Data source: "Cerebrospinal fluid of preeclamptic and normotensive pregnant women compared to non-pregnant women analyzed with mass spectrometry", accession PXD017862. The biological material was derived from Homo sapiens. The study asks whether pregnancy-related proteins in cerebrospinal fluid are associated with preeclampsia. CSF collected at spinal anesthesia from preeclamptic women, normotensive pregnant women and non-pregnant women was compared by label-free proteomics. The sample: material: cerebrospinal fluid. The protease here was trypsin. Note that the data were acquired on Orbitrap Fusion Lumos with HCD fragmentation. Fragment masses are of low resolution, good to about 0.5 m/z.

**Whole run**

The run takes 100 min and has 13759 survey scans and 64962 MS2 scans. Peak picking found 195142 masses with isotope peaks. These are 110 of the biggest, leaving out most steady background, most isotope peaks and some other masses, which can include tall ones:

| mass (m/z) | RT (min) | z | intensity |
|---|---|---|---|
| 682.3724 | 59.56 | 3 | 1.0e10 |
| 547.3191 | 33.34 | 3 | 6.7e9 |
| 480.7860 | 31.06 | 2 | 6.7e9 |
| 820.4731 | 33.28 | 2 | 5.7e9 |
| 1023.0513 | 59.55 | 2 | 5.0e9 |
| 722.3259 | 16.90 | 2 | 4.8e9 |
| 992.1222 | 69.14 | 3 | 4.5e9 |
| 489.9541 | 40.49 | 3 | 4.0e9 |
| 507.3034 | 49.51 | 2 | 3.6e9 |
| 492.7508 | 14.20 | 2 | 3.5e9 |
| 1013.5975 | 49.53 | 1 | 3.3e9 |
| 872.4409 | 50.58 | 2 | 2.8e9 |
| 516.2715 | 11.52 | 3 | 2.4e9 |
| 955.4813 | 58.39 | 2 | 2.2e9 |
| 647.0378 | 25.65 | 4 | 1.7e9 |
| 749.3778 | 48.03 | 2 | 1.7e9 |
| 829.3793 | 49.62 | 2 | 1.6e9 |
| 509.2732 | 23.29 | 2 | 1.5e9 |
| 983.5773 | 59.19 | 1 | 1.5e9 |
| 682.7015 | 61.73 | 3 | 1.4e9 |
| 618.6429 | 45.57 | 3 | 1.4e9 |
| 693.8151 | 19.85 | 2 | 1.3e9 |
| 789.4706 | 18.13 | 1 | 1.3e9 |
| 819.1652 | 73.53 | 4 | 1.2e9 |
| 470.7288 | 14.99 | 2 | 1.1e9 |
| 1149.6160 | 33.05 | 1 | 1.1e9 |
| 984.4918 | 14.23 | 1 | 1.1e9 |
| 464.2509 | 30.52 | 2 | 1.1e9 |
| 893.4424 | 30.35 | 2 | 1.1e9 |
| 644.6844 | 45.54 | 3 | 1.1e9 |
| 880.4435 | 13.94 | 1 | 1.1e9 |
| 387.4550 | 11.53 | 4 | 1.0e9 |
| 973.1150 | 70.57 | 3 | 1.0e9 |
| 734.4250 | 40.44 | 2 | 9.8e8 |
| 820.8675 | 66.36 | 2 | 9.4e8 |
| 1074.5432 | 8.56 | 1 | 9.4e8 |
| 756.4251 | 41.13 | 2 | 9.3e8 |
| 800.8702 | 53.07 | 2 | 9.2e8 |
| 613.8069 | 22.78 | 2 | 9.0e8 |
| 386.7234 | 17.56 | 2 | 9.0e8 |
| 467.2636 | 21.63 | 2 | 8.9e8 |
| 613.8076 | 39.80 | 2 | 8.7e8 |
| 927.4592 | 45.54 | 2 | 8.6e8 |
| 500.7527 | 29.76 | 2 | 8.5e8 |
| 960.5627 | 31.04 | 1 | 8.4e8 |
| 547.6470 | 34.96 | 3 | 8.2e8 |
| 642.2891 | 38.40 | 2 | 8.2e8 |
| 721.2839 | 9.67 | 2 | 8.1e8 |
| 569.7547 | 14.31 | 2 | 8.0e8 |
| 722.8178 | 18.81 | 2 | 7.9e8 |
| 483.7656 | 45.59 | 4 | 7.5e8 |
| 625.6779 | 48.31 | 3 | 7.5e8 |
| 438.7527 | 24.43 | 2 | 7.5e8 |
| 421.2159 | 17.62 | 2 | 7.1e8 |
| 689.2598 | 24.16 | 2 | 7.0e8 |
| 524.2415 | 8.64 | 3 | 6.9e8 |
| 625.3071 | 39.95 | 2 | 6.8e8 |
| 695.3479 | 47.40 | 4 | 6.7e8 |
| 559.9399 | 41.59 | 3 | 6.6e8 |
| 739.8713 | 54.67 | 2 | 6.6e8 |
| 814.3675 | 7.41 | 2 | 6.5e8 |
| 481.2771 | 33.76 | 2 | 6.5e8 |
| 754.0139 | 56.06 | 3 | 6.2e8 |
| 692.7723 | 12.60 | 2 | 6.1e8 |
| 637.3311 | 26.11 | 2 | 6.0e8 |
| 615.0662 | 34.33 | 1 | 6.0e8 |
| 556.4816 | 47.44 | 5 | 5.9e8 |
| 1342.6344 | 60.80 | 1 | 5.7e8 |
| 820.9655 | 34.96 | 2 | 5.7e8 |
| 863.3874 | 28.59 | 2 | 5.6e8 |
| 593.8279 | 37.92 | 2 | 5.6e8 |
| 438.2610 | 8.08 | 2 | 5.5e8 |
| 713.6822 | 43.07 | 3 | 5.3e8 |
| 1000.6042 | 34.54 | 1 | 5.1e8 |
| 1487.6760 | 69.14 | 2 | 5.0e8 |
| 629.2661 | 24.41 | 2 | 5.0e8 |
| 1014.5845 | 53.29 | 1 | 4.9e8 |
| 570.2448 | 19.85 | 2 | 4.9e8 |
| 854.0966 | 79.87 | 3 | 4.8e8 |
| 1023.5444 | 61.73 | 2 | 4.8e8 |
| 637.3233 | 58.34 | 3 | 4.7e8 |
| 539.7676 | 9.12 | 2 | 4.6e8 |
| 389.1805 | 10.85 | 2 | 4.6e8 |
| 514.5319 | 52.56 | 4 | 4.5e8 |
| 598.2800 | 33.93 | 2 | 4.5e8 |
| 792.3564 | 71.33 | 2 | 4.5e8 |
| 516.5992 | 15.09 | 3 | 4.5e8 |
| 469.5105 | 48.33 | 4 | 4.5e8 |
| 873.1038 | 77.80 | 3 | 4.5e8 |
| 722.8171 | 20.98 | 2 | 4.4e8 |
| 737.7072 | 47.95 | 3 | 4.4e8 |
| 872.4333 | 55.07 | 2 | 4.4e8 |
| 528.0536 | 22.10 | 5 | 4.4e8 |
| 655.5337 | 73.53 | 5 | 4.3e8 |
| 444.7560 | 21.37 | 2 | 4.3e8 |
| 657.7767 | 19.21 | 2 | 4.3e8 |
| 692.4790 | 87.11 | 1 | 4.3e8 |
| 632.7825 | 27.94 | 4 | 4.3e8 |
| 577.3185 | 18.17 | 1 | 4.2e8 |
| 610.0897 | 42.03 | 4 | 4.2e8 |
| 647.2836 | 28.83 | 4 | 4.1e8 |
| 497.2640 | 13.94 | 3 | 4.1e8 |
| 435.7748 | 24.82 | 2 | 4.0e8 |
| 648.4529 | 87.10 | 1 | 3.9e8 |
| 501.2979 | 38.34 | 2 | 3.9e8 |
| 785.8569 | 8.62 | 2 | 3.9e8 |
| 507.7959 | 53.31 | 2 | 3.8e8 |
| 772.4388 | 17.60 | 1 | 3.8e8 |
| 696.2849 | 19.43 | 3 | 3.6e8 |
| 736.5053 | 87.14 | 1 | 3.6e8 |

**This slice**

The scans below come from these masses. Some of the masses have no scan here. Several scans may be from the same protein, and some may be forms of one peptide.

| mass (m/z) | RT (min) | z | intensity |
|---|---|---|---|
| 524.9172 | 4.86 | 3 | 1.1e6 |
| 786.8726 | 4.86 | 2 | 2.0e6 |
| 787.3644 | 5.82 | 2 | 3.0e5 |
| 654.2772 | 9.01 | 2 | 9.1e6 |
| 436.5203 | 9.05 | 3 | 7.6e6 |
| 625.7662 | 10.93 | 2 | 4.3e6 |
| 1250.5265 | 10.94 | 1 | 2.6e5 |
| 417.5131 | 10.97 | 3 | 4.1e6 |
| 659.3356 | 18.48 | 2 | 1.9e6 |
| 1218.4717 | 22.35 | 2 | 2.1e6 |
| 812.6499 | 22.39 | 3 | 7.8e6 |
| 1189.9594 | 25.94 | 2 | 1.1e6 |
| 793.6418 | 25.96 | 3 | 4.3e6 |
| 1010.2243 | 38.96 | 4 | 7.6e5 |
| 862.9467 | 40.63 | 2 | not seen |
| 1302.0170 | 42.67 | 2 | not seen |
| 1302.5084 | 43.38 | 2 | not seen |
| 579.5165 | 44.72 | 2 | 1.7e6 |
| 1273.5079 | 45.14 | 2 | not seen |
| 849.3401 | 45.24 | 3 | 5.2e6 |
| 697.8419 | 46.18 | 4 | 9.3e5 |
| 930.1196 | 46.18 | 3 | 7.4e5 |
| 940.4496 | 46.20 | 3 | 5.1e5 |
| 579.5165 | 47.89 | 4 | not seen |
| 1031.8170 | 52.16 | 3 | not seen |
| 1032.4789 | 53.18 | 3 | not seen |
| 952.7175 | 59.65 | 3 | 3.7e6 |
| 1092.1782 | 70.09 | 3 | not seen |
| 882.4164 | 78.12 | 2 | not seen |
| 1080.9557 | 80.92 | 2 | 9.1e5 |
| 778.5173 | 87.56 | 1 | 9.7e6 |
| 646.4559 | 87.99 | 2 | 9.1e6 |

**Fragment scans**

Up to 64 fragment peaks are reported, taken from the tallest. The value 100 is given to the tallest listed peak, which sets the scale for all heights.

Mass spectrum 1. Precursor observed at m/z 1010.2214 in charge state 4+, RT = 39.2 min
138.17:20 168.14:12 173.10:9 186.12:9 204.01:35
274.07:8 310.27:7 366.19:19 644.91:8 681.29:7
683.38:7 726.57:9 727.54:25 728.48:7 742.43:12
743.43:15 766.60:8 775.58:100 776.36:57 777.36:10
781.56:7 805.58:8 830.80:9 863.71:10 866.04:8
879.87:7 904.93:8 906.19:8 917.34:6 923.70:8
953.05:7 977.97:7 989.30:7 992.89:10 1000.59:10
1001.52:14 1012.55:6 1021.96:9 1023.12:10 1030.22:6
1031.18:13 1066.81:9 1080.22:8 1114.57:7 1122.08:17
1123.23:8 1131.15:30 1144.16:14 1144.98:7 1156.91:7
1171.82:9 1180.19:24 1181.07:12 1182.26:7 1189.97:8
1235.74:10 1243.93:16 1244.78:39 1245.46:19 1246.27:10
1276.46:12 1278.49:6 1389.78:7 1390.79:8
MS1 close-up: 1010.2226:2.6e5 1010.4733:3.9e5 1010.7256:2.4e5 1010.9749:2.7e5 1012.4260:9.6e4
ID: SLPMDHPDSSQHGPPFEGQ[Deamidated]SQVQPPPSQEATPLQQEK as its M+1 isotope
Match probability: 0.45
Also possible: SLPMDHPDSSQHGPPFEGQSQVQPPPSQ[Deamidated]EATPLQQEK as its M+1 isotope, 0.20
From: Extracellular matrix protein 1 (ECM1, Q16610), if the peptide is right
Peaks accounted for under the best match:
* 173.10 = a2
* 681.29 = b6
* 742.43 = y6
* 775.58 = y14^2
* 866.04 = b16^2
* 953.05 = y17^2
* 1066.81 = b20^2
* 1122.08 = b21-H2O^2
* 1131.15 = b21^2
* 1171.82 = y10 or b22-H2O^2
* 1235.74 = b23-H2O^2
* 1244.78 = b23^2
* 1276.46 = y23^2
* 1389.78 = b13

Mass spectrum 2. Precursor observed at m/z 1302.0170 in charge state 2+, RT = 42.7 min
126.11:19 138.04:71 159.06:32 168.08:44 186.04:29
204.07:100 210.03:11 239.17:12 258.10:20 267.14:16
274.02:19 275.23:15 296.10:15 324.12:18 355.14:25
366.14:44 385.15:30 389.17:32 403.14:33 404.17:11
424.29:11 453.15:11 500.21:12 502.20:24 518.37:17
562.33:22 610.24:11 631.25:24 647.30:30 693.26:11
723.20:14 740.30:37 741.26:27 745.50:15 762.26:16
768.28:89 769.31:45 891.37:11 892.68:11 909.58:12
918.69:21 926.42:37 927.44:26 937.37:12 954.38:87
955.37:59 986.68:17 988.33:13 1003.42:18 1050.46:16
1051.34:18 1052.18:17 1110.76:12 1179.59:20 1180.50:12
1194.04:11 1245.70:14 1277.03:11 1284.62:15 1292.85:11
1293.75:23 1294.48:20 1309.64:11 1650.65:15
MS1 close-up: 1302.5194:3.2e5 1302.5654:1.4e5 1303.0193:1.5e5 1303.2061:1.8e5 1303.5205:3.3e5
ID: DTWVEHWPEEDEC[Carbamidomethyl]QDEENQK
Match probability: 0.99
Also possible: none
From: Complement C3 (C3, P01024)
Peaks accounted for:
* 159.06 = immonium W
* 258.10 = y2-NH3
* 385.15 = b3-H2O
* 389.17 = y3
* 403.14 = b3
* 404.17 = b3 iso1
* 500.21 = y4-H2O
* 502.20 = b4
* 518.37 = y4
* 631.25 = b5
* 647.30 = y5
* 740.30 = a6
* 762.26 = y6
* 768.28 = b6
* 769.31 = b6 iso1
* 926.42 = a7
* 937.37 = b7-NH3
* 954.38 = b7
* 955.37 = b7 iso1
* 1050.46 = y8
* 1051.34 = b8 or y16^2
* 1180.50 = b9
* 1194.04 = y18^2
* 1292.85 = precursor-H2O^2
* 1294.48 = y10
* 1309.64 = b10

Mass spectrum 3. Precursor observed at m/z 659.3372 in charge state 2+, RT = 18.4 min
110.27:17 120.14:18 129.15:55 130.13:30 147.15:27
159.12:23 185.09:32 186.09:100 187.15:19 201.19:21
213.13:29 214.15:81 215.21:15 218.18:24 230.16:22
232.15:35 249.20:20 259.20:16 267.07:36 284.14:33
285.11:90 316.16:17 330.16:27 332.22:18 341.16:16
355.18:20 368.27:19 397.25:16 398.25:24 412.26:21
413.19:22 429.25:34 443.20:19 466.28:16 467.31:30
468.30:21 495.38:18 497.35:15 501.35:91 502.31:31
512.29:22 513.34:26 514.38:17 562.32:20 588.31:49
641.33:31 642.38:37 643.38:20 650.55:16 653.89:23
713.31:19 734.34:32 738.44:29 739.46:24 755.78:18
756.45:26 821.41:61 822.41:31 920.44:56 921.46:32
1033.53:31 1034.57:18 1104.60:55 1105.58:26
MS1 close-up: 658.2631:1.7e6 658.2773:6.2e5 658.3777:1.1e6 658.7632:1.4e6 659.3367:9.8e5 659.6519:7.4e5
ID: NVALVSGDTENAK
Match probability: 0.99
Also possible: none
From: Extracellular matrix protein 1 (ECM1, Q16610)
Peaks accounted for:
* 129.15 = y1-H2O
* 147.15 = y1
* 186.09 = a2
* 201.19 = y2-NH3
* 214.15 = b2
* 218.18 = y2
* 267.07 = b3-H2O
* 285.11 = b3
* 332.22 = y3
* 398.25 = b4
* 443.20 = y4-H2O
* 497.35 = b5
* 562.32 = y5
* 641.33 = b7
* 650.55 = precursor-H2O^2
* 734.34 = y7
* 738.44 = b8-H2O
* 756.45 = b8
* 821.41 = y8
* 822.41 = y8 iso1
* 920.44 = y9
* 921.46 = y9 iso1
* 1033.53 = y10
* 1034.57 = y10 iso1
* 1104.60 = y11
* 1105.58 = y11 iso1

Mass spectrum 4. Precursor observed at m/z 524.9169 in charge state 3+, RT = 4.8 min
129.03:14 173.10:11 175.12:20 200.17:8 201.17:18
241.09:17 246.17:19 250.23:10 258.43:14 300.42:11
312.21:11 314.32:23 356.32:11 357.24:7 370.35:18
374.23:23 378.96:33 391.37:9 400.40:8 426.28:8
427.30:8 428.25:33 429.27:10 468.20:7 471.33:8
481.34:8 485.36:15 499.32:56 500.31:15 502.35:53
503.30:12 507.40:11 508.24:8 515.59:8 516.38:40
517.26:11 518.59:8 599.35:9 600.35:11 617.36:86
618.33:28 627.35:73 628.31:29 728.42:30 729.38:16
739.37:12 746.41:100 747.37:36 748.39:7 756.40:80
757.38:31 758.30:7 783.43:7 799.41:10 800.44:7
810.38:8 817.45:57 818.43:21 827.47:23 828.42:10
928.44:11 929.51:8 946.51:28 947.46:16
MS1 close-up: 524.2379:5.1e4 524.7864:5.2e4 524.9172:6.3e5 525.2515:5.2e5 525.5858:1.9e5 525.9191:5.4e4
ID: ARAEAQEAEDQQAR
Match probability: 0.99
Also possible: none
From: ProSAAS (PCSK1N, Q9UHG2)
Peaks accounted for:
* 175.12 = y1
* 200.17 = a2
* 246.17 = y2
* 250.23 = b5^2
* 314.32 = b6^2
* 374.23 = y3
* 378.96 = b7^2
* 428.25 = b4
* 429.27 = b4 iso1
* 471.33 = a5
* 481.34 = b5-H2O
* 499.32 = b5
* 500.31 = b5 iso1
* 502.35 = y4
* 503.30 = y4 iso1
* 599.35 = y5-H2O or a6
* 600.35 = b11^2 or y5-NH3
* 617.36 = y5
* 618.33 = y5 iso1
* 627.35 = b6
* 628.31 = b6 iso1
* 746.41 = y6
* 747.37 = y6 iso1
* 756.40 = b7
* 757.38 = b7 iso1
* 817.45 = y7
* 818.43 = y7 iso1
* 827.47 = b8
* 828.42 = b8 iso1
* 946.51 = y8
* 947.46 = y8 iso1

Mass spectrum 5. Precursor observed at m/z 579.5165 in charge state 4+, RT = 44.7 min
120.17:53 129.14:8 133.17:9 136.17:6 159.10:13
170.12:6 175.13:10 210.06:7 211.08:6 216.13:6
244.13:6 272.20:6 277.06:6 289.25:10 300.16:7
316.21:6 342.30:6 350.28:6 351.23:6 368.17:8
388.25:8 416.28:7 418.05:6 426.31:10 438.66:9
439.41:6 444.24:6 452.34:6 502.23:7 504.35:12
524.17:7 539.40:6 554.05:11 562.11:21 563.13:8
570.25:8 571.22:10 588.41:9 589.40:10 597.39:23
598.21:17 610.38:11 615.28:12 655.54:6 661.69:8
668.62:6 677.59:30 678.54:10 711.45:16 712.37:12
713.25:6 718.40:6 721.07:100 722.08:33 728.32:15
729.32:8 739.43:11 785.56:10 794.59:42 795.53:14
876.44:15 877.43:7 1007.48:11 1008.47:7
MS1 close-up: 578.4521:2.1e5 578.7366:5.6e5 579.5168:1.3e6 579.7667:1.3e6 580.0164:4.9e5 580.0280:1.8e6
ID: WQ[Deamidated]QGNIFSC[Carbamidomethyl]SVMHEALHNR
Match probability: 0.85
Also possible: WQQ[Deamidated]GNIFSC[Carbamidomethyl]SVMHEALHNR, 0.10
Localization is not certain.
From: Immunoglobulin heavy constant gamma 3 (IGHG3, P01860)
Peaks accounted for under the best match:
* 120.17 = immonium F
* 159.10 = immonium W
* 175.13 = y1
* 272.20 = y2-NH3
* 289.25 = y2
* 316.21 = b2
* 416.28 = a3
* 426.31 = y3
* 444.24 = b3
* 504.35 = y8^2
* 539.40 = y4
* 554.05 = y9^2
* 588.41 = y10-H2O^2
* 597.39 = y10^2
* 610.38 = y5
* 615.28 = b5
* 677.59 = y11^2
* 721.07 = y12^2
* 728.32 = b6
* 729.32 = b6 iso1
* 739.43 = y6
* 785.56 = y13-H2O^2
* 794.59 = y13^2
* 876.44 = y7
* 877.43 = y7 iso1
* 1007.48 = y8
* 1008.47 = y8 iso1

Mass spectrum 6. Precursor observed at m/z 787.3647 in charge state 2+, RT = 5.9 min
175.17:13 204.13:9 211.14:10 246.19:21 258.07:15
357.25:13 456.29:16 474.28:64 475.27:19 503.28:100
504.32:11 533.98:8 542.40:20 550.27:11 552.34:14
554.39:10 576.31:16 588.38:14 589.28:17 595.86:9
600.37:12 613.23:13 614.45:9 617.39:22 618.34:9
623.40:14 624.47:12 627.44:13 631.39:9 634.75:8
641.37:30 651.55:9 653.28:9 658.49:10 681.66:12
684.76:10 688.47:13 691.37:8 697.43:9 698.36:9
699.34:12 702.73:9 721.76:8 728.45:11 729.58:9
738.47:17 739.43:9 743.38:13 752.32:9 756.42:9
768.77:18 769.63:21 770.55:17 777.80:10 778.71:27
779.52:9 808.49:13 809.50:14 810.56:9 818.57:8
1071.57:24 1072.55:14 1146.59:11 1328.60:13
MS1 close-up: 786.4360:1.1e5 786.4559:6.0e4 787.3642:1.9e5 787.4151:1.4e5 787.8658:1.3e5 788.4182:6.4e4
Compared with scan 4, this peptide measures about 0.99 Da heavier. The peaks in common include scan 4's b6, b7, y1 and y2.
ID: ARAEAQEAEDQ[Deamidated]QAR
Match probability: 0.55
Also possible: ARAEAQEAEDQQ[Deamidated]AR, 0.45
Localization is not certain.
From: ProSAAS (PCSK1N, Q9UHG2)
Peaks accounted for under the best match:
* 175.17 = y1
* 211.14 = b2-NH3
* 246.19 = y2
* 357.25 = y3-NH3
* 474.28 = y8^2
* 503.28 = y4
* 504.32 = y4 iso1
* 600.37 = y5-H2O
* 627.44 = b6
* 738.47 = b7-H2O
* 739.43 = b7-H2O iso1
* 756.42 = b7
* 778.71 = precursor-H2O^2
* 809.50 = b8-H2O
* 810.56 = b8-H2O iso1
* 818.57 = y7
* 1071.57 = b10
* 1072.55 = b10 iso1
* 1146.59 = y10
* 1328.60 = b12

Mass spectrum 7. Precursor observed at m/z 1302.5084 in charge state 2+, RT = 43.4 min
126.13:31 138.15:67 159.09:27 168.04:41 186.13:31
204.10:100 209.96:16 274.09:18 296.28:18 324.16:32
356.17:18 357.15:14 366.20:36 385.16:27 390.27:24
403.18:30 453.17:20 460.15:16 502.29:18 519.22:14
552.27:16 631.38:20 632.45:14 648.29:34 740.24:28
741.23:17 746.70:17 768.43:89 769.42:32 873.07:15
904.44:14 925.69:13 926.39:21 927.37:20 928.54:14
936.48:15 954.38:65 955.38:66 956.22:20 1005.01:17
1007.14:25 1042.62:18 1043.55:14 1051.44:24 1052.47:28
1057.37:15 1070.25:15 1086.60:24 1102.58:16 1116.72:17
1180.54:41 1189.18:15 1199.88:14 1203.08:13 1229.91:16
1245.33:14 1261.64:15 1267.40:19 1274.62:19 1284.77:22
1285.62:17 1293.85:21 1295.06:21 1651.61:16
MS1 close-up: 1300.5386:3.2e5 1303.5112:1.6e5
Against scan 2, the neutral mass is about 0.98 Da heavier. Recurring here: scan 2's b3, b4, b5, b6 and b7.
ID: DTWVEHWPEEDEC[Carbamidomethyl]QDEENQ[Deamidated]K
Match probability: 0.90
Also possible: DTWVEHWPEEDEC[Carbamidomethyl]QDEEN[Deamidated]QK, 0.05
Localization is not certain.
From: Complement C3 (C3, P01024)
Peaks accounted for under the best match:
* 159.09 = immonium W
* 385.16 = b3-H2O
* 390.27 = y3
* 403.18 = b3
* 502.29 = b4
* 519.22 = y4
* 631.38 = b5
* 648.29 = y5
* 768.43 = b6
* 769.42 = b6 iso1
* 926.39 = a7
* 936.48 = b7-H2O
* 954.38 = b7
* 1051.44 = y8 or b8
* 1180.54 = b9 or y9
* 1293.85 = precursor-H2O^2

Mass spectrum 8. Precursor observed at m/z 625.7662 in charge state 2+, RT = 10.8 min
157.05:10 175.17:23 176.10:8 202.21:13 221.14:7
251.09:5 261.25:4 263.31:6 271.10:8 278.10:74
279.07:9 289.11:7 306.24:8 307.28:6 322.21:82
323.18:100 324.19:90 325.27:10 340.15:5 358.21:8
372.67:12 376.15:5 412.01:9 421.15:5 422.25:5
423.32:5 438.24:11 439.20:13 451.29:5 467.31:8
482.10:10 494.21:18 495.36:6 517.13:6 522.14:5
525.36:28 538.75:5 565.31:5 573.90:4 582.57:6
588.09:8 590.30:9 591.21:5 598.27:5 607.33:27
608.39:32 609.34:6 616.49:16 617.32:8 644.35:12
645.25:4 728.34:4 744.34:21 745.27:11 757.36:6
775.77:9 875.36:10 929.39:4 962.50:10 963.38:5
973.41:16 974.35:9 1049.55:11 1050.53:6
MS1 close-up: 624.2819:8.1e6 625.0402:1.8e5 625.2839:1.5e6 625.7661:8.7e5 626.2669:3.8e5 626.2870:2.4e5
ID: SNSSMHITDCR
Match probability: 0.99
Also possible: none
From: Ribonuclease pancreatic (RNASE1, P07998)
Peaks accounted for:
* 157.05 = y1-H2O
* 175.17 = y1
* 202.21 = b2
* 271.10 = b3-H2O
* 278.10 = y2
* 289.11 = b3
* 358.21 = b4-H2O
* 372.67 = y6^2
* 438.24 = y7^2
* 494.21 = y4
* 495.36 = y4 iso1
* 525.36 = y9^2
* 590.30 = y5-NH3
* 607.33 = y5
* 644.35 = b6
* 645.25 = b6 iso1
* 744.34 = y6
* 745.27 = y6 iso1
* 757.36 = b7
* 875.36 = y7
* 962.50 = y8
* 963.38 = y8 iso1
* 973.41 = b9
* 974.35 = b9 iso1
* 1049.55 = y9
* 1050.53 = y9 iso1

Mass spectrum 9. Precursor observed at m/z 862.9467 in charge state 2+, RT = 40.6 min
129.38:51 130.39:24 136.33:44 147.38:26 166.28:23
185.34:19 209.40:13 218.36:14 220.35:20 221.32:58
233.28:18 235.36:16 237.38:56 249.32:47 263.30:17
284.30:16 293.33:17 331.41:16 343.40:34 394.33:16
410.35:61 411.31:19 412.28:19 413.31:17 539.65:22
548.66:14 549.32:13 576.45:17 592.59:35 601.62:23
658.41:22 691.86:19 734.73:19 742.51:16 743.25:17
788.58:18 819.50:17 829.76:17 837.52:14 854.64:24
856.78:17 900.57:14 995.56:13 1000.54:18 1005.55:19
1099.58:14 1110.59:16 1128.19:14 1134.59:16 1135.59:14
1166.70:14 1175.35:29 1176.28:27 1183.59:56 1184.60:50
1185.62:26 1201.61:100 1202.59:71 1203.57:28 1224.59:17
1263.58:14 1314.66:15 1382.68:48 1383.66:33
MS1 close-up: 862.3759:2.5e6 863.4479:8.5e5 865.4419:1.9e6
ID: KLTPGEVYNLATCSTK
Match probability: 0.65
Also possible: none
From: Neuronal pentraxin-1 (NPTX1, Q15818), if the peptide is right
Peaks accounted for:
* 129.38 = y1-H2O
* 136.33 = immonium Y
* 147.38 = y1
* 343.40 = b3
* 539.65 = y5
* 742.51 = y14^2
* 819.50 = y8-H2O
* 837.52 = y8
* 1000.54 = y9
* 1099.58 = y10
* 1382.68 = y13
* 1383.66 = y13 iso1

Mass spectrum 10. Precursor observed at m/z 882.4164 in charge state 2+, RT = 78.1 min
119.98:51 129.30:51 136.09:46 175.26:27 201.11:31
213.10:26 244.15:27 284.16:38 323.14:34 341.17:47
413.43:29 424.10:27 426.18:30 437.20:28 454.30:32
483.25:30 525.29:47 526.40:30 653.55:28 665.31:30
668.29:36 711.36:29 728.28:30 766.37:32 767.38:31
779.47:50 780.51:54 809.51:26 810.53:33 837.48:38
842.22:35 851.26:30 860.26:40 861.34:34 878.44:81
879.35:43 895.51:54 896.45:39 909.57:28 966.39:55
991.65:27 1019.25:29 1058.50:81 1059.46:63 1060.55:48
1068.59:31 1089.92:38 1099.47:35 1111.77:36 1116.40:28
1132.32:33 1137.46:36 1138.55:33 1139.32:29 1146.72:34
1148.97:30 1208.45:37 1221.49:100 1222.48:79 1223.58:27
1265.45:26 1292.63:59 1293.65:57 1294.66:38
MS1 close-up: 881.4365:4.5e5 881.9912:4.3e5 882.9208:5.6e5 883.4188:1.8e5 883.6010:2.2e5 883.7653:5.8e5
ID: EAGTLAYYEICDFLR
Match probability: 0.99
Also possible: none
From: Chitinase-3-like protein 1 (CHI3L1, P36222)
Peaks accounted for:
* 119.98 = immonium F
* 136.09 = immonium Y
* 175.26 = y1
* 201.11 = b2
* 341.17 = b4-H2O
* 454.30 = b5-H2O
* 525.29 = b6-H2O
* 653.55 = y5
* 766.37 = y6
* 895.51 = y7
* 896.45 = y7 iso1
* 1058.50 = y8
* 1059.46 = y8 iso1
* 1221.49 = y9
* 1222.48 = y9 iso1
* 1292.63 = y10
* 1293.65 = y10 iso1

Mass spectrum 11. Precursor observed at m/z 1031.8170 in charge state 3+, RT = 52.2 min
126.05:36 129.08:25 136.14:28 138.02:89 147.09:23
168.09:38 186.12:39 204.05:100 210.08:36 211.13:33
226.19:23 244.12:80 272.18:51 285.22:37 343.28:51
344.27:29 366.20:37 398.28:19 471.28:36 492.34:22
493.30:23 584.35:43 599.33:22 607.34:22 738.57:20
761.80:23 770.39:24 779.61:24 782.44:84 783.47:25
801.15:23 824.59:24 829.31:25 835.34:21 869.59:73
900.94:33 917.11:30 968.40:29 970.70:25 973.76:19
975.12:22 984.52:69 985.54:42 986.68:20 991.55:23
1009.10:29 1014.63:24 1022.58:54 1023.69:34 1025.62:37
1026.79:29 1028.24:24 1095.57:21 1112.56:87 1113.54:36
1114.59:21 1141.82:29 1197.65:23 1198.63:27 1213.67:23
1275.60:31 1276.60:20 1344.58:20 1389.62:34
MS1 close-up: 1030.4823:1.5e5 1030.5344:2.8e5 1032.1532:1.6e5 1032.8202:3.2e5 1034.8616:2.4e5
ID: FHLGEPEASTQFMTQNYQDSPTLQAPR
Match probability: 0.99
Also possible: none
From: Phosphatidylethanolamine-binding protein 4 (PEBP4, Q96S96)
Peaks accounted for:
* 136.14 = immonium Y
* 272.18 = y2
* 285.22 = b2
* 343.28 = y3
* 398.28 = b3
* 471.28 = y4
* 584.35 = y5
* 599.33 = b11^2
* 738.57 = b13^2
* 782.44 = y7
* 783.47 = y7 iso1
* 869.59 = y8
* 900.94 = b16-H2O^2
* 968.40 = b9
* 984.52 = y9
* 985.54 = y9 iso1
* 991.55 = b17^2
* 1095.57 = y10-NH3
* 1112.56 = y10
* 1113.54 = y10 iso1
* 1197.65 = b11
* 1275.60 = y11
* 1276.60 = y11 iso1
* 1344.58 = b12
* 1389.62 = y12

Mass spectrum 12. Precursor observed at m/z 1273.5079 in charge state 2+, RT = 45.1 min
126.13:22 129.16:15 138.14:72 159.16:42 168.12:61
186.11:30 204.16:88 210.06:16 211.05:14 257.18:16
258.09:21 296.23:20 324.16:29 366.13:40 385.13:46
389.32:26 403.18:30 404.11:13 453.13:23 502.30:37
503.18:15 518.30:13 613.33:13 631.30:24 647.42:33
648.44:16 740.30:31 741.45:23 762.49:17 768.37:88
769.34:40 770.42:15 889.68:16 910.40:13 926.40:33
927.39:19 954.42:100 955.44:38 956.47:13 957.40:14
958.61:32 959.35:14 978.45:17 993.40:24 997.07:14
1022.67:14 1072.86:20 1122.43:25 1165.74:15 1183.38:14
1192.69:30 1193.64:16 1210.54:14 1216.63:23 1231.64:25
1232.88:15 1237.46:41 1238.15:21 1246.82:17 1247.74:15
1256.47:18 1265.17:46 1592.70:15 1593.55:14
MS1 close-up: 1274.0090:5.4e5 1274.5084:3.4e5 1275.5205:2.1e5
Relative to scan 2, this peptide measures about 57.02 Da lighter. Recurring here: that scan's b4, b5, b6, b7, y3, y4, y5 and y6. Shifted by that mass, divided by the ion's charge: that scan's y8 to 993.40, y10 to 1237.46, y18^2 to 1165.74.
ID: DTWVEHWPEEDECQDEENQK
Match probability: 0.99
Also possible: none
From: Complement C3 (C3, P01024)
Peaks accounted for:
* 129.16 = y1-H2O
* 159.16 = immonium W
* 257.18 = y2-H2O
* 258.09 = y2-NH3
* 385.13 = b3-H2O
* 389.32 = y3
* 403.18 = b3
* 502.30 = b4
* 503.18 = b4 iso1
* 518.30 = y4
* 613.33 = b5-H2O
* 631.30 = b5
* 647.42 = y5
* 648.44 = y5 iso1
* 740.30 = a6
* 762.49 = y6
* 768.37 = b6
* 769.34 = b6 iso1
* 926.40 = a7
* 954.42 = b7
* 955.44 = b7 iso1
* 958.61 = y15^2
* 993.40 = y8
* 1122.43 = y9
* 1165.74 = y18^2
* 1237.46 = y10
* 1592.70 = y13
* 1593.55 = y13 iso1

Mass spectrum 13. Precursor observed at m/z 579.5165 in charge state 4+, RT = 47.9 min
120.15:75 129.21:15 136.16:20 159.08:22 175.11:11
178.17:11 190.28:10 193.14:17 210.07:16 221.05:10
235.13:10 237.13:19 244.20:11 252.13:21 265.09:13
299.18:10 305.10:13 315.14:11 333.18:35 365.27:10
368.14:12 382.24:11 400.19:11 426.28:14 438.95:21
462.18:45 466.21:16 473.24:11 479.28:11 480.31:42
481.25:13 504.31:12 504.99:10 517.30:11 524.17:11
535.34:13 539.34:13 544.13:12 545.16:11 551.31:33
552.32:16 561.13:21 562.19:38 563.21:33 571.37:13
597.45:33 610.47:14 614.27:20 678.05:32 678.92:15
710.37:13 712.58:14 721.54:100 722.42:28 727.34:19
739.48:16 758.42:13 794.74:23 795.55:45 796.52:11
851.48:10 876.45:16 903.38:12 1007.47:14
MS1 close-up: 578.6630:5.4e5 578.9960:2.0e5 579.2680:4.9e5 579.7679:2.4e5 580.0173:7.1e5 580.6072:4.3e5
ID: no confident match

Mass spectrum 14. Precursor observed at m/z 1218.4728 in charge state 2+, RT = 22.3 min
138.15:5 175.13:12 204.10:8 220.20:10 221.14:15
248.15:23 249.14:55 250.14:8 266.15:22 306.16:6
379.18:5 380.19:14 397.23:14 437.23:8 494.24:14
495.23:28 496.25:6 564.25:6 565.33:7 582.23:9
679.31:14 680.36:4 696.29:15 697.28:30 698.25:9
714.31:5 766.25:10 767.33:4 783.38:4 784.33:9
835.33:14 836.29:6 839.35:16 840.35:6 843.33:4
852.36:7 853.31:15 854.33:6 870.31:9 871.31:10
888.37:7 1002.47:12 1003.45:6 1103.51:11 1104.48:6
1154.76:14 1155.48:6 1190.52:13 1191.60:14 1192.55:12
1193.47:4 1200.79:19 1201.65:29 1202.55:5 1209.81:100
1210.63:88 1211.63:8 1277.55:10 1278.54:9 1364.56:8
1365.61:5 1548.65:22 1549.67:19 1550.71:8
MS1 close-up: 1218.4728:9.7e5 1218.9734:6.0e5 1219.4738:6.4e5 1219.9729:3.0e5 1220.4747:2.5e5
ID: QHMDSDSSPSSSSTYC[Carbamidomethyl]NQMMR
Match probability: 0.99
Also possible: none
From: Ribonuclease pancreatic (RNASE1, P07998)
Peaks accounted for:
* 175.13 = y1
* 248.15 = b2-H2O
* 249.14 = b2-NH3
* 266.15 = b2
* 306.16 = y2
* 379.18 = b3-H2O
* 380.19 = b3-NH3
* 397.23 = b3
* 437.23 = y3
* 494.24 = b4-H2O
* 495.23 = b4-NH3
* 496.25 = b4-NH3 iso1
* 565.33 = y4
* 582.23 = b5-NH3
* 679.31 = y5
* 680.36 = y5 iso1
* 696.29 = b6-H2O
* 697.28 = b6-NH3
* 698.25 = b6-NH3 iso1
* 714.31 = b6
* 783.38 = b7-H2O
* 784.33 = b7-NH3
* 839.35 = y6
* 840.35 = y6 iso1
* 870.31 = b8-H2O
* 871.31 = b8-NH3
* 888.37 = b8
* 1002.47 = y7
* 1003.45 = y7 iso1
* 1103.51 = y8
* 1104.48 = y8 iso1
* 1154.76 = y20^2
* 1190.52 = y9
* 1209.81 = precursor-H2O^2
* 1277.55 = y10
* 1278.54 = y10 iso1
* 1364.56 = y11
* 1365.61 = y11 iso1
* 1548.65 = y13
* 1549.67 = y13 iso1

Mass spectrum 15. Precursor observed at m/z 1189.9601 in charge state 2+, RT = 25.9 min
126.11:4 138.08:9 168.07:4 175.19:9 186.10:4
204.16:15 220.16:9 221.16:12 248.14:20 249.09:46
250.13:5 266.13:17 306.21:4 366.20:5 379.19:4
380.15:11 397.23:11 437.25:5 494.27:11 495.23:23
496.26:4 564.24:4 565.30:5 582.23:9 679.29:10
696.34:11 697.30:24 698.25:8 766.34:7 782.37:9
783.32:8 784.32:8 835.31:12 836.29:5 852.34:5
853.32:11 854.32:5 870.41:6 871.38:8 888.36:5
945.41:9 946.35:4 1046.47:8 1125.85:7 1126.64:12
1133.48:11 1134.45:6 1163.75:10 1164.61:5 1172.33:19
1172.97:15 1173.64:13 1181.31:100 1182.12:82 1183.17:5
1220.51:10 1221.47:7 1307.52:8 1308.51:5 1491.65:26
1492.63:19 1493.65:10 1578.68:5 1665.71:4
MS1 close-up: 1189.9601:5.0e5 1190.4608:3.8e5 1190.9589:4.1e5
Compared with scan 14, this peptide measures about 57.03 Da lighter. Shared peaks include scan 14's b2, b3, b8, y1, y2, y3, y4 and y5. Shifted by that mass: that scan's y6 to 782.37, y7 to 945.41, y8 to 1046.47, y9 to 1133.48, y10 to 1220.51.
ID: QHMDSDSSPSSSSTYCNQMMR
Match probability: 0.99
Also possible: none
From: Ribonuclease pancreatic (RNASE1, P07998)
Peaks accounted for:
* 175.19 = y1
* 248.14 = b2-H2O
* 249.09 = b2-NH3
* 266.13 = b2
* 306.21 = y2
* 379.19 = b3-H2O
* 380.15 = b3-NH3
* 397.23 = b3
* 437.25 = y3
* 494.27 = b4-H2O
* 495.23 = b4-NH3
* 496.26 = b4-NH3 iso1
* 565.30 = y4
* 582.23 = b5-NH3
* 679.29 = y5
* 696.34 = b6-H2O
* 697.30 = b6-NH3
* 698.25 = b6-NH3 iso1
* 782.37 = y6
* 784.32 = b7-NH3
* 870.41 = b8-H2O
* 871.38 = b8-NH3
* 888.36 = b8
* 945.41 = y7
* 946.35 = y7 iso1
* 1046.47 = y8
* 1125.85 = y20^2
* 1133.48 = y9
* 1134.45 = y9 iso1
* 1181.31 = precursor-H2O^2
* 1220.51 = y10
* 1221.47 = y10 iso1
* 1307.52 = y11
* 1308.51 = y11 iso1
* 1491.65 = y13
* 1492.63 = y13 iso1
* 1578.68 = y14
* 1665.71 = y15

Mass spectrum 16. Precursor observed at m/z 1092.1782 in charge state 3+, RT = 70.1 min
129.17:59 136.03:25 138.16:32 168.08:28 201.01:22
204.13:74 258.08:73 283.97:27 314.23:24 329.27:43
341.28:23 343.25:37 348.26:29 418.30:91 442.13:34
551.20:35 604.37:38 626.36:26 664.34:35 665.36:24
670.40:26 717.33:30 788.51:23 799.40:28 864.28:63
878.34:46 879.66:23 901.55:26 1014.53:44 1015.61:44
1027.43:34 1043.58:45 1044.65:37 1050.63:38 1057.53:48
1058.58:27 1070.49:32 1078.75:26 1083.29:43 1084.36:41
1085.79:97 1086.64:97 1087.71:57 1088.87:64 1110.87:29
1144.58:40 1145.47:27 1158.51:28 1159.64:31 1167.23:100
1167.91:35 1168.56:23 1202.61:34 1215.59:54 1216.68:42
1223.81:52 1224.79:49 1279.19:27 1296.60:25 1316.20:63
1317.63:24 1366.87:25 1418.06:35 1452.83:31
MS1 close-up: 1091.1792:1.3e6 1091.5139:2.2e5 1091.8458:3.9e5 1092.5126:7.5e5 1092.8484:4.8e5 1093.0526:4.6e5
ID: GAEIATTGQLYAAWDGGLDHCSPGWLADGSVR
Match probability: 0.99
Also possible: none
From: Brevican core protein (BCAN, Q96GW7)
Peaks accounted for:
* 129.17 = b2
* 136.03 = immonium Y
* 258.08 = b3
* 418.30 = y4
* 442.13 = b5
* 604.37 = y6
* 626.36 = b7-H2O
* 717.33 = y7
* 864.28 = y17^2
* 879.66 = b18-H2O^2
* 1014.53 = y19^2 or b20^2
* 1057.53 = y10
* 1058.58 = y10 iso1
* 1085.79 = y21^2
* 1144.58 = y11
* 1145.47 = y11 iso1
* 1167.23 = y22^2
* 1223.81 = y23^2
* 1316.20 = y25^2
* 1366.87 = y26^2
* 1452.83 = y28^2

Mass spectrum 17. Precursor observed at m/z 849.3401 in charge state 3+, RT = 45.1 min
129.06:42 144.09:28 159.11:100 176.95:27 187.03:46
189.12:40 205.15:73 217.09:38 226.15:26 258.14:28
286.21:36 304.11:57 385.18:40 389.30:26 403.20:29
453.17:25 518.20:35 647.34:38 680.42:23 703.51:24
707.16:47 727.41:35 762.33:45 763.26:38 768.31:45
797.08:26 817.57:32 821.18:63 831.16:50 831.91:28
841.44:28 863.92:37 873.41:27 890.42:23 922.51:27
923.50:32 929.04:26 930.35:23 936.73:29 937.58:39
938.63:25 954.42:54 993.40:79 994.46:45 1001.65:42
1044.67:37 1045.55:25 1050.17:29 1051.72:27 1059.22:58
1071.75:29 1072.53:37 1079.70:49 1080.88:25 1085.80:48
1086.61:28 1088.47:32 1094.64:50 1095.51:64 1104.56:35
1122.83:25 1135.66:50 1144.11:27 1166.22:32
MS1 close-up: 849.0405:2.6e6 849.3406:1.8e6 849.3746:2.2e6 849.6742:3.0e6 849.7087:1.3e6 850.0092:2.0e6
Same neutral mass as scan 12, in a different charge state and at about the same time. Recurring here: that scan's b3, b6, b7, y3, y4, y5, y6 and y8.
ID: DTWVEHWPEEDECQDEENQK
Match probability: 0.99
Also possible: none
From: Complement C3 (C3, P01024)
Peaks accounted for:
* 129.06 = y1-H2O
* 159.11 = immonium W
* 189.12 = a2
* 217.09 = b2
* 258.14 = y2-NH3
* 389.30 = y3
* 403.20 = b3
* 518.20 = y4
* 647.34 = y5
* 762.33 = y6
* 768.31 = b6
* 797.08 = y13^2
* 873.41 = y7-NH3
* 890.42 = y7
* 954.42 = b7
* 993.40 = y8
* 994.46 = y8 iso1
* 1072.53 = y17^2
* 1079.70 = b17^2

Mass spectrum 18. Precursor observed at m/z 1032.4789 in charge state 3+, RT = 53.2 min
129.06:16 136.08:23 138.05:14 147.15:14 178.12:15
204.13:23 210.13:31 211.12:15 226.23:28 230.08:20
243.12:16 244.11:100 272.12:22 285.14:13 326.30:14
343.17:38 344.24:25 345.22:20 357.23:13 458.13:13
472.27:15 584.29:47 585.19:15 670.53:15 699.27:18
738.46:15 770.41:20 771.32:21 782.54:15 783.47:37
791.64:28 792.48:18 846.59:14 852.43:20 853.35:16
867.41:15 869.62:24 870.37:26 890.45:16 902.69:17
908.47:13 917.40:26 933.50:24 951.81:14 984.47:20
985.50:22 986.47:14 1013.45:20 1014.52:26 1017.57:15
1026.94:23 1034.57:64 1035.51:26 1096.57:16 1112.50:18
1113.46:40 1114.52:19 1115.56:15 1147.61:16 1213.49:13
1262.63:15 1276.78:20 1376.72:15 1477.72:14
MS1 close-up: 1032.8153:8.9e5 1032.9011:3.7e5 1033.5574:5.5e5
ID: FHLGEPEASTQFMTQNYQDSPTLQ[Deamidated]APR as its M+1 isotope
Match probability: 0.90
Also possible: none
From: Phosphatidylethanolamine-binding protein 4 (PEBP4, Q96S96)
Peaks accounted for:
* 136.08 = immonium Y
* 272.12 = y2
* 285.14 = b2
* 343.17 = y3
* 472.27 = y4
* 584.29 = b5
* 585.19 = b5 iso1
* 738.46 = b13^2
* 783.47 = y7
* 852.43 = y8-H2O
* 870.37 = y8
* 985.50 = y9
* 986.47 = y9 iso1
* 1013.45 = y17^2
* 1113.46 = y10
* 1114.52 = y10 iso1
* 1147.61 = b20-H2O^2
* 1376.72 = b24^2

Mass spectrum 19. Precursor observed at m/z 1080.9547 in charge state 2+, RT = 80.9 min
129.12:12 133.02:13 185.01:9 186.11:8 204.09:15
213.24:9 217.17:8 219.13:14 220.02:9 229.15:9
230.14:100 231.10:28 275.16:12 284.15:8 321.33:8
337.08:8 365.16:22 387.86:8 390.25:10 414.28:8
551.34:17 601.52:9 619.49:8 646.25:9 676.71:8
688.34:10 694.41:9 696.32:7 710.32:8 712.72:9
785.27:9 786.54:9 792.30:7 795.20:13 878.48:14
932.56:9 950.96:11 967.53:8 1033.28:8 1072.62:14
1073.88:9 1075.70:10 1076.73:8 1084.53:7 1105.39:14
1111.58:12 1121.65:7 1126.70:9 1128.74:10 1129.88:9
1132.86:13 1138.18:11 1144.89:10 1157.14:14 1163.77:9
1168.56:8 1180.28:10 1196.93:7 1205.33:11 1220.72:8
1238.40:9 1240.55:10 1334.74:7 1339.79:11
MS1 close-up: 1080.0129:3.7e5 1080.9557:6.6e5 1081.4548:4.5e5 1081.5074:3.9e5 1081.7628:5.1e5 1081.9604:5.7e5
ID: Q[Deamidated]C[Carbamidomethyl]QDLGAFTESMVVFGC[Carbamidomethyl]PN
Match probability: 0.45
Also possible: none
From: Complement C3 (C3, P01024), if the peptide is right
Peaks accounted for:
* 133.02 = y1
* 230.14 = y2
* 390.25 = y3 or a3
* 646.25 = b5
* 792.30 = y7
* 1121.65 = y10-H2O
* 1238.40 = b11
* 1240.55 = y11

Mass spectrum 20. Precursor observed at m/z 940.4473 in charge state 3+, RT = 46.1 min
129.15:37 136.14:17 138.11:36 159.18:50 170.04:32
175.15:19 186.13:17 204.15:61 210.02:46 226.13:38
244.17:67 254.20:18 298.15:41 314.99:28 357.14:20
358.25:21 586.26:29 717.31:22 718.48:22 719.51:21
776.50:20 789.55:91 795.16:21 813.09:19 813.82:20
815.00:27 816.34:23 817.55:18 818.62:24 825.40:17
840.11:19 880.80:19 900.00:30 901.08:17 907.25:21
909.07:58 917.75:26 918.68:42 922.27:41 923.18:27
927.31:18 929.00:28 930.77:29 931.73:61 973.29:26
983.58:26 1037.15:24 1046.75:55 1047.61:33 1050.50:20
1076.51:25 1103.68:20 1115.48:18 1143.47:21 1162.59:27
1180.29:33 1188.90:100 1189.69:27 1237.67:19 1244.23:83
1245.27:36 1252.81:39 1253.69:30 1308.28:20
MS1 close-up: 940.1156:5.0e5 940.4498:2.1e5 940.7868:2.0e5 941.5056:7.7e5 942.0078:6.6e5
ID: WQQGNIFSC[Carbamidomethyl]SVMHEALHNRFTQK as its M+1 isotope
Match probability: 0.60
Also possible: WQQGNIFSC[Carbamidomethyl]SVMHEALHNRFTQ[Deamidated]K, 0.15; WQQGNIFSC[Carbamidomethyl]SVMHEALHN[Deamidated]RFTQK, 0.10
From: Immunoglobulin heavy constant gamma 3 (IGHG3, P01860)
Peaks accounted for under the best match:
* 129.15 = y1-H2O
* 138.11 = y2^2
* 159.18 = immonium W
* 298.15 = b2-NH3
* 314.99 = b2
* 358.25 = y3-H2O
* 586.26 = a5
* 776.50 = y6-NH3
* 973.29 = y16^2
* 1046.75 = y17^2
* 1188.90 = y20^2
* 1252.81 = y21^2

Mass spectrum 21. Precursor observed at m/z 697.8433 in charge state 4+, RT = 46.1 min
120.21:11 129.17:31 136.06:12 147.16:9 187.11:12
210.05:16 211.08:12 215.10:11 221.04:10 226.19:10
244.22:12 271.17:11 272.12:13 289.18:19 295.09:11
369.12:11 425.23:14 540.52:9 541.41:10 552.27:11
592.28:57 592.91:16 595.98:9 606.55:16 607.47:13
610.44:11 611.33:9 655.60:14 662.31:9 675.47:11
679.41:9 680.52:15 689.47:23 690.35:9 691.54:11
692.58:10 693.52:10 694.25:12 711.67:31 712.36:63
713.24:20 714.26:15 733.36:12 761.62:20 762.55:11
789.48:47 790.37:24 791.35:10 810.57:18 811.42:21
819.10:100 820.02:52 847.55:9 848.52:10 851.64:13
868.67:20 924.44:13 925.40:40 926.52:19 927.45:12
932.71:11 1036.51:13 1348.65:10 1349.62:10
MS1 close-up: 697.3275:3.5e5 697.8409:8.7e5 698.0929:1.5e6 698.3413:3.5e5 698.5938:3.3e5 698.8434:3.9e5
ID: C[Carbamidomethyl]KPVNTFVHEPLVDVQNVC[Carbamidomethyl]FQ[Deamidated]EK
Match probability: 0.90
Also possible: none
From: Ribonuclease pancreatic (RNASE1, P07998)
Peaks accounted for:
* 120.21 = immonium F
* 129.17 = y1-H2O
* 147.16 = y1
* 271.17 = b2-H2O
* 272.12 = b2-NH3
* 289.18 = b2
* 369.12 = b3-NH3
* 552.27 = y4
* 655.60 = b11^2
* 694.25 = y5-H2O
* 711.67 = b12^2
* 712.36 = y5
* 713.24 = y5 iso1
* 761.62 = b13^2
* 811.42 = y6
* 819.10 = b14^2
* 847.55 = b7
* 868.67 = b15^2
* 925.40 = y7
* 926.52 = y7 iso1
* 932.71 = b16^2

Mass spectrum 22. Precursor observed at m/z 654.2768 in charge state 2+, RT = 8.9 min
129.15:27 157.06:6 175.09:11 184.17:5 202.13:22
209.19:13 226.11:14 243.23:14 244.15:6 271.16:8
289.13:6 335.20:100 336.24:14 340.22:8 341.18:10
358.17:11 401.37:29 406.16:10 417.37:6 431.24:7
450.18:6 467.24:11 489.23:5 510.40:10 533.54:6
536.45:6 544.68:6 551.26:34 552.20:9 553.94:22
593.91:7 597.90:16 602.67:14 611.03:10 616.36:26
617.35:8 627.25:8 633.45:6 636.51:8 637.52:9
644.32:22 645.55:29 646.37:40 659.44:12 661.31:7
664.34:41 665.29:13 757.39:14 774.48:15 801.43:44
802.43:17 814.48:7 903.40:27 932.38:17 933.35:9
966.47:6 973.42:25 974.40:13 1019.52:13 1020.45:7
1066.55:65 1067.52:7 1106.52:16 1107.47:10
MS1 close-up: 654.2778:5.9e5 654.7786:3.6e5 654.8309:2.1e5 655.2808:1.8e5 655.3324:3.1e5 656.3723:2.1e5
Relative to scan 8, the neutral mass is about 57.02 Da heavier. Recurring here: that scan's b2, b3, b6, b7, b9 and y1. Shifted by that mass, divided by the ion's charge: scan 8's y2 to 335.20, y4 to 551.26, y5 to 664.34, y6 to 801.43, y6^2 to 401.37.
ID: SNSSMHITDC[Carbamidomethyl]R
Match probability: 0.99
Also possible: none
From: Ribonuclease pancreatic (RNASE1, P07998)
Peaks accounted for:
* 157.06 = y1-H2O
* 175.09 = y1
* 184.17 = b2-H2O
* 202.13 = b2
* 271.16 = b3-H2O
* 289.13 = b3
* 335.20 = y2
* 358.17 = b4-H2O
* 401.37 = y6^2
* 450.18 = y3
* 489.23 = b5-H2O
* 510.40 = y8^2
* 551.26 = y4
* 552.20 = y4 iso1
* 553.94 = y9^2
* 611.03 = y10^2
* 627.25 = b6-NH3
* 644.32 = b6
* 645.55 = precursor-H2O^2
* 664.34 = y5
* 665.29 = y5 iso1
* 757.39 = b7
* 801.43 = y6
* 802.43 = y6 iso1
* 932.38 = y7
* 933.35 = y7 iso1
* 973.42 = b9
* 974.40 = b9 iso1
* 1019.52 = y8
* 1020.45 = y8 iso1
* 1106.52 = y9
* 1107.47 = y9 iso1

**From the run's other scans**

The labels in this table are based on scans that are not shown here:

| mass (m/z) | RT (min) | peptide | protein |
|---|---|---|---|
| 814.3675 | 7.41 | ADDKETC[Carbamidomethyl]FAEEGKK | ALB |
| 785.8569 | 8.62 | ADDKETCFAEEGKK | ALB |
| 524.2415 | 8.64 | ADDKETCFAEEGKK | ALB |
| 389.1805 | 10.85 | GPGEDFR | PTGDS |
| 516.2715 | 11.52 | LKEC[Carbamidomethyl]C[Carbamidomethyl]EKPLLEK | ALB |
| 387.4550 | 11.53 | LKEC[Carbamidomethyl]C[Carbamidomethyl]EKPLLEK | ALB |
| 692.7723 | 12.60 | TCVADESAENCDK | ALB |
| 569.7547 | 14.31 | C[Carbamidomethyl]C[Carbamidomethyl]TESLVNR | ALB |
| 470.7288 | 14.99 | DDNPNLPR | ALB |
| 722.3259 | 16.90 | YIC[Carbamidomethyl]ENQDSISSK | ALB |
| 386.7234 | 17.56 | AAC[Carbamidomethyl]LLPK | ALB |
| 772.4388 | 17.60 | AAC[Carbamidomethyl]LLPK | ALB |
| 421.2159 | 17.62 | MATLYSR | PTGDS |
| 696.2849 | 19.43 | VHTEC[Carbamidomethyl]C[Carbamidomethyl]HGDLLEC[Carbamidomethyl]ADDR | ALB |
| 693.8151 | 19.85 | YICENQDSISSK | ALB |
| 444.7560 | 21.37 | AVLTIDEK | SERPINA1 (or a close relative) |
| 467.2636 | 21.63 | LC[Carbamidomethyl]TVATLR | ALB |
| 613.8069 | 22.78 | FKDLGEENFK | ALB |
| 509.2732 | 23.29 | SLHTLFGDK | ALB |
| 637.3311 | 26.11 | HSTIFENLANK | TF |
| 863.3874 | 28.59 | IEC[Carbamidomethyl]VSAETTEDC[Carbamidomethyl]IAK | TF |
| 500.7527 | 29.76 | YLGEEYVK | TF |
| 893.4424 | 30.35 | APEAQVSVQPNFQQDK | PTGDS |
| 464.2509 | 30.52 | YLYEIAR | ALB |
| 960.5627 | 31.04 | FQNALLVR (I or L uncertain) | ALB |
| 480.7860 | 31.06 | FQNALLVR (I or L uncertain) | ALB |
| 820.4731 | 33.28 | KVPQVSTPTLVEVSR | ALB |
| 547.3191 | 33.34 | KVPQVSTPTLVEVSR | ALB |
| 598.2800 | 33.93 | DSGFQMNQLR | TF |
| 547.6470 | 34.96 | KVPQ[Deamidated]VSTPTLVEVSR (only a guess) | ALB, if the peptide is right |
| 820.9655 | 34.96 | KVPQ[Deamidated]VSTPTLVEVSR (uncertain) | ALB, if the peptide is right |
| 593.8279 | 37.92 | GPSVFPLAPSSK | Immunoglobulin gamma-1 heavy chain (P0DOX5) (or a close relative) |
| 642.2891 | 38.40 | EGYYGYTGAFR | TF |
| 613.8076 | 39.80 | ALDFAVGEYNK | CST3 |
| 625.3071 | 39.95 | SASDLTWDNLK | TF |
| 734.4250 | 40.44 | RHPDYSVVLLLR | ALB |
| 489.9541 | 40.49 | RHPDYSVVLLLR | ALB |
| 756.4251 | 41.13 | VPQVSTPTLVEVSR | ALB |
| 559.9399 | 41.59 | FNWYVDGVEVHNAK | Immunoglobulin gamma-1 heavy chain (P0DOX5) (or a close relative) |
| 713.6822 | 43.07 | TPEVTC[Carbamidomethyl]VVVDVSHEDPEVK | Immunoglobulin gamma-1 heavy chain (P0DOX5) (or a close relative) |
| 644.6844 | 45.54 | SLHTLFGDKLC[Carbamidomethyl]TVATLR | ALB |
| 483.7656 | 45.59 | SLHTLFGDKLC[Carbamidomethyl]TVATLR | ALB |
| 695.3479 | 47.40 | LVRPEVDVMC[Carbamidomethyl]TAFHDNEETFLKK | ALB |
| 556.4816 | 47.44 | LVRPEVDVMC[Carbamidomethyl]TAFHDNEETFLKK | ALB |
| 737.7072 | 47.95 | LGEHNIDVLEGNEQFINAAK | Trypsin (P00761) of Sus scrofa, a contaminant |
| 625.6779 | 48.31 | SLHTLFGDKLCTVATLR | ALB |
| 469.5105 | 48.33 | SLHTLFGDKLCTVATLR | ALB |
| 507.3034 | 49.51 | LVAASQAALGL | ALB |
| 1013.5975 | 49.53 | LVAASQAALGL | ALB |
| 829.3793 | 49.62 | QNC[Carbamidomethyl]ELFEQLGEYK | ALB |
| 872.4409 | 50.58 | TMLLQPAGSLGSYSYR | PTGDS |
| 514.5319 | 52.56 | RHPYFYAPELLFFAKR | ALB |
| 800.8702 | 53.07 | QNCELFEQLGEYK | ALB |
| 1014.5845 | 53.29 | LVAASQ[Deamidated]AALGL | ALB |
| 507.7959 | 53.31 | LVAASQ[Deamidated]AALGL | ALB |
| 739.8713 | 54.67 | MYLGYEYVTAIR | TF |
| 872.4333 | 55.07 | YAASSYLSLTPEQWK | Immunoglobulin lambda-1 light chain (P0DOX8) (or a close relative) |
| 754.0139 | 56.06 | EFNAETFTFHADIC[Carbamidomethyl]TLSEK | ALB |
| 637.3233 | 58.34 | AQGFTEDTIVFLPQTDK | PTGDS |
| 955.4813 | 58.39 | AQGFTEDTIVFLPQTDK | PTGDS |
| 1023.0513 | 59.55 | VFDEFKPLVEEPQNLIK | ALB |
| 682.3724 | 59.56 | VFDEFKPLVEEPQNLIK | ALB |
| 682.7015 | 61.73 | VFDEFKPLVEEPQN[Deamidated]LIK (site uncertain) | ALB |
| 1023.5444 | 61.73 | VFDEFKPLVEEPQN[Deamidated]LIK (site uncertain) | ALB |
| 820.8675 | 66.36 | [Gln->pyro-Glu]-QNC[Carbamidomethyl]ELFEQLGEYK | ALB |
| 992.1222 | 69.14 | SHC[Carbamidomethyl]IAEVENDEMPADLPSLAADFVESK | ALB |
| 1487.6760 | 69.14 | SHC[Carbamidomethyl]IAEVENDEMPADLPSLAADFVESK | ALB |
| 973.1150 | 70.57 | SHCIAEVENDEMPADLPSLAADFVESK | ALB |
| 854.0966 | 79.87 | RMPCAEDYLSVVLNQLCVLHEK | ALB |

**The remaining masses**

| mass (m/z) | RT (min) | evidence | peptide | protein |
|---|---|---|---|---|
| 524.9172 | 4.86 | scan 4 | ARAEAQEAEDQQAR | PCSK1N |
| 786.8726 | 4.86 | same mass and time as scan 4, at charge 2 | ARAEAQEAEDQQAR | PCSK1N |
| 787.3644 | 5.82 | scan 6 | ARAEAQEAEDQ[Deamidated]QAR (site uncertain) | PCSK1N |
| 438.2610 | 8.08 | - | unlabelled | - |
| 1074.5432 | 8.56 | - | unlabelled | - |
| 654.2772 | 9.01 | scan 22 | SNSSMHITDC[Carbamidomethyl]R | RNASE1 |
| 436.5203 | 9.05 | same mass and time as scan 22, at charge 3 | SNSSMHITDC[Carbamidomethyl]R | RNASE1 |
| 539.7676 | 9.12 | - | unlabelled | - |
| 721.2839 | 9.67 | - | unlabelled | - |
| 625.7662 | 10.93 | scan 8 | SNSSMHITDCR | RNASE1 |
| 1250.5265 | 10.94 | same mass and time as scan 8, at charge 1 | SNSSMHITDCR | RNASE1 |
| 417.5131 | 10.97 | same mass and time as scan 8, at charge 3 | SNSSMHITDCR | RNASE1 |
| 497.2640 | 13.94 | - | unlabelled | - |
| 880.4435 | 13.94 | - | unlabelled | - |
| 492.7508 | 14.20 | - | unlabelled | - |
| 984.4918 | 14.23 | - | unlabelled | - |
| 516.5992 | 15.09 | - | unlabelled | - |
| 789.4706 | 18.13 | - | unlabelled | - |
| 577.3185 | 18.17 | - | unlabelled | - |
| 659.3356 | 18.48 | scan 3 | NVALVSGDTENAK | ECM1 |
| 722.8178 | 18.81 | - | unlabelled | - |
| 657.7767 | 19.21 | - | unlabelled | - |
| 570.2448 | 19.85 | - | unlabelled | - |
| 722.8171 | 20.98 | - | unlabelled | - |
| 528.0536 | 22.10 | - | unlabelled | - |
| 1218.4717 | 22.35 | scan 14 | QHMDSDSSPSSSSTYC[Carbamidomethyl]NQMMR | RNASE1 |
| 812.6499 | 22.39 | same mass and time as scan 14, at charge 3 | QHMDSDSSPSSSSTYC[Carbamidomethyl]NQMMR | RNASE1 |
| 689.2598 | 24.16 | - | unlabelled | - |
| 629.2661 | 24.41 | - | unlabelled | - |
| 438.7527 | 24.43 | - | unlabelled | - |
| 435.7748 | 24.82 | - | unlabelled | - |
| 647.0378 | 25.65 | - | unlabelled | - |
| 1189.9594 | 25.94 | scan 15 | QHMDSDSSPSSSSTYCNQMMR | RNASE1 |
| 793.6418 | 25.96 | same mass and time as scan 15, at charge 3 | QHMDSDSSPSSSSTYCNQMMR | RNASE1 |
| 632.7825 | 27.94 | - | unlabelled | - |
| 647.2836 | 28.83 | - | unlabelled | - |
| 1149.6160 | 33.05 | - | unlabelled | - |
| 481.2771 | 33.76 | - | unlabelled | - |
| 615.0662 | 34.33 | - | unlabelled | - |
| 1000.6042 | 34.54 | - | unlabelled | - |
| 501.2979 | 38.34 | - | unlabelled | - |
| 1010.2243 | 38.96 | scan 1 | SLPMDHPDSSQHGPPFEGQ[Deamidated]SQVQPPPSQEATPLQQEK as its M+1 isotope (only a guess) | ECM1, if the peptide is right |
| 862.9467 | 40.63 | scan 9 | KLTPGEVYNLATCSTK (uncertain) | NPTX1, if the peptide is right |
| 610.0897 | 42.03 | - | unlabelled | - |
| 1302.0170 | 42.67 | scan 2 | DTWVEHWPEEDEC[Carbamidomethyl]QDEENQK | C3 |
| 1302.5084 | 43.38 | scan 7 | DTWVEHWPEEDEC[Carbamidomethyl]QDEENQ[Deamidated]K (site uncertain) | C3 |
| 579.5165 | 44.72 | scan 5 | WQ[Deamidated]QGNIFSC[Carbamidomethyl]SVMHEALHNR (site uncertain) | IGHG3 |
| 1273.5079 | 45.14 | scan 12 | DTWVEHWPEEDECQDEENQK | C3 |
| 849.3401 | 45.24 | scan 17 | DTWVEHWPEEDECQDEENQK | C3 |
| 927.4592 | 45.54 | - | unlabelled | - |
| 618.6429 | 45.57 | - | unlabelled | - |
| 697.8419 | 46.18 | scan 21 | C[Carbamidomethyl]KPVNTFVHEPLVDVQNVC[Carbamidomethyl]FQ[Deamidated]EK | RNASE1 |
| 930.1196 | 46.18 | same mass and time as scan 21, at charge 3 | C[Carbamidomethyl]KPVNTFVHEPLVDVQNVC[Carbamidomethyl]FQ[Deamidated]EK | RNASE1 |
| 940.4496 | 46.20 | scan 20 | WQQGNIFSC[Carbamidomethyl]SVMHEALHNRFTQK as its M+1 isotope (modification uncertain) | IGHG3 |
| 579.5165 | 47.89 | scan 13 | unlabelled | - |
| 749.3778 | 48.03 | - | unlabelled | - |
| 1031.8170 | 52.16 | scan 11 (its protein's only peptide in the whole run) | FHLGEPEASTQFMTQNYQDSPTLQAPR | PEBP4 (rests on one peptide) |
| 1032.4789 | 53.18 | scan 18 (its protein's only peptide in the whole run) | FHLGEPEASTQFMTQNYQDSPTLQ[Deamidated]APR as its M+1 isotope | PEBP4 (rests on one peptide) |
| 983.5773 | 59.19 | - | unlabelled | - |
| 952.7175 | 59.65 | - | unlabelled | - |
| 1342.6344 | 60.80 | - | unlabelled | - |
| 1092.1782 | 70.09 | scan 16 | GAEIATTGQLYAAWDGGLDHCSPGWLADGSVR | BCAN |
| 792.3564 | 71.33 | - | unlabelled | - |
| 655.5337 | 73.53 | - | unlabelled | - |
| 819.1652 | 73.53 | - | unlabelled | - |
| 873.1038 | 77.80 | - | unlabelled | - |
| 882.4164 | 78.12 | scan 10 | EAGTLAYYEICDFLR | CHI3L1 |
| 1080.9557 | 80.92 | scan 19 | Q[Deamidated]C[Carbamidomethyl]QDLGAFTESMVVFGC[Carbamidomethyl]PN (only a guess) | C3, if the peptide is right |
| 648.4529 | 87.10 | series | probably a PEG-type polymer or detergent, one of a series with steps of C2H4O | - |
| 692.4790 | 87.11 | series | probably a PEG-type polymer or detergent, one of a series with steps of C2H4O | - |
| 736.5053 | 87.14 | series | probably a PEG-type polymer or detergent, one of a series with steps of C2H4O | - |
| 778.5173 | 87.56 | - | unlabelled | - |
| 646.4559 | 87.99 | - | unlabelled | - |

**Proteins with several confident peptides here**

- Scans 5 and 20: 2 peptides of Immunoglobulin heavy constant gamma 3 (IGHG3, P01860). These scans cover residues 347-369 of its 446 residues.
- Scans 8, 14, 15, 21 and 22: 3 peptides of Ribonuclease pancreatic (RNASE1, P07998). These scans cover residues 39-59, 68-90 and 103-113 of its 156 residues.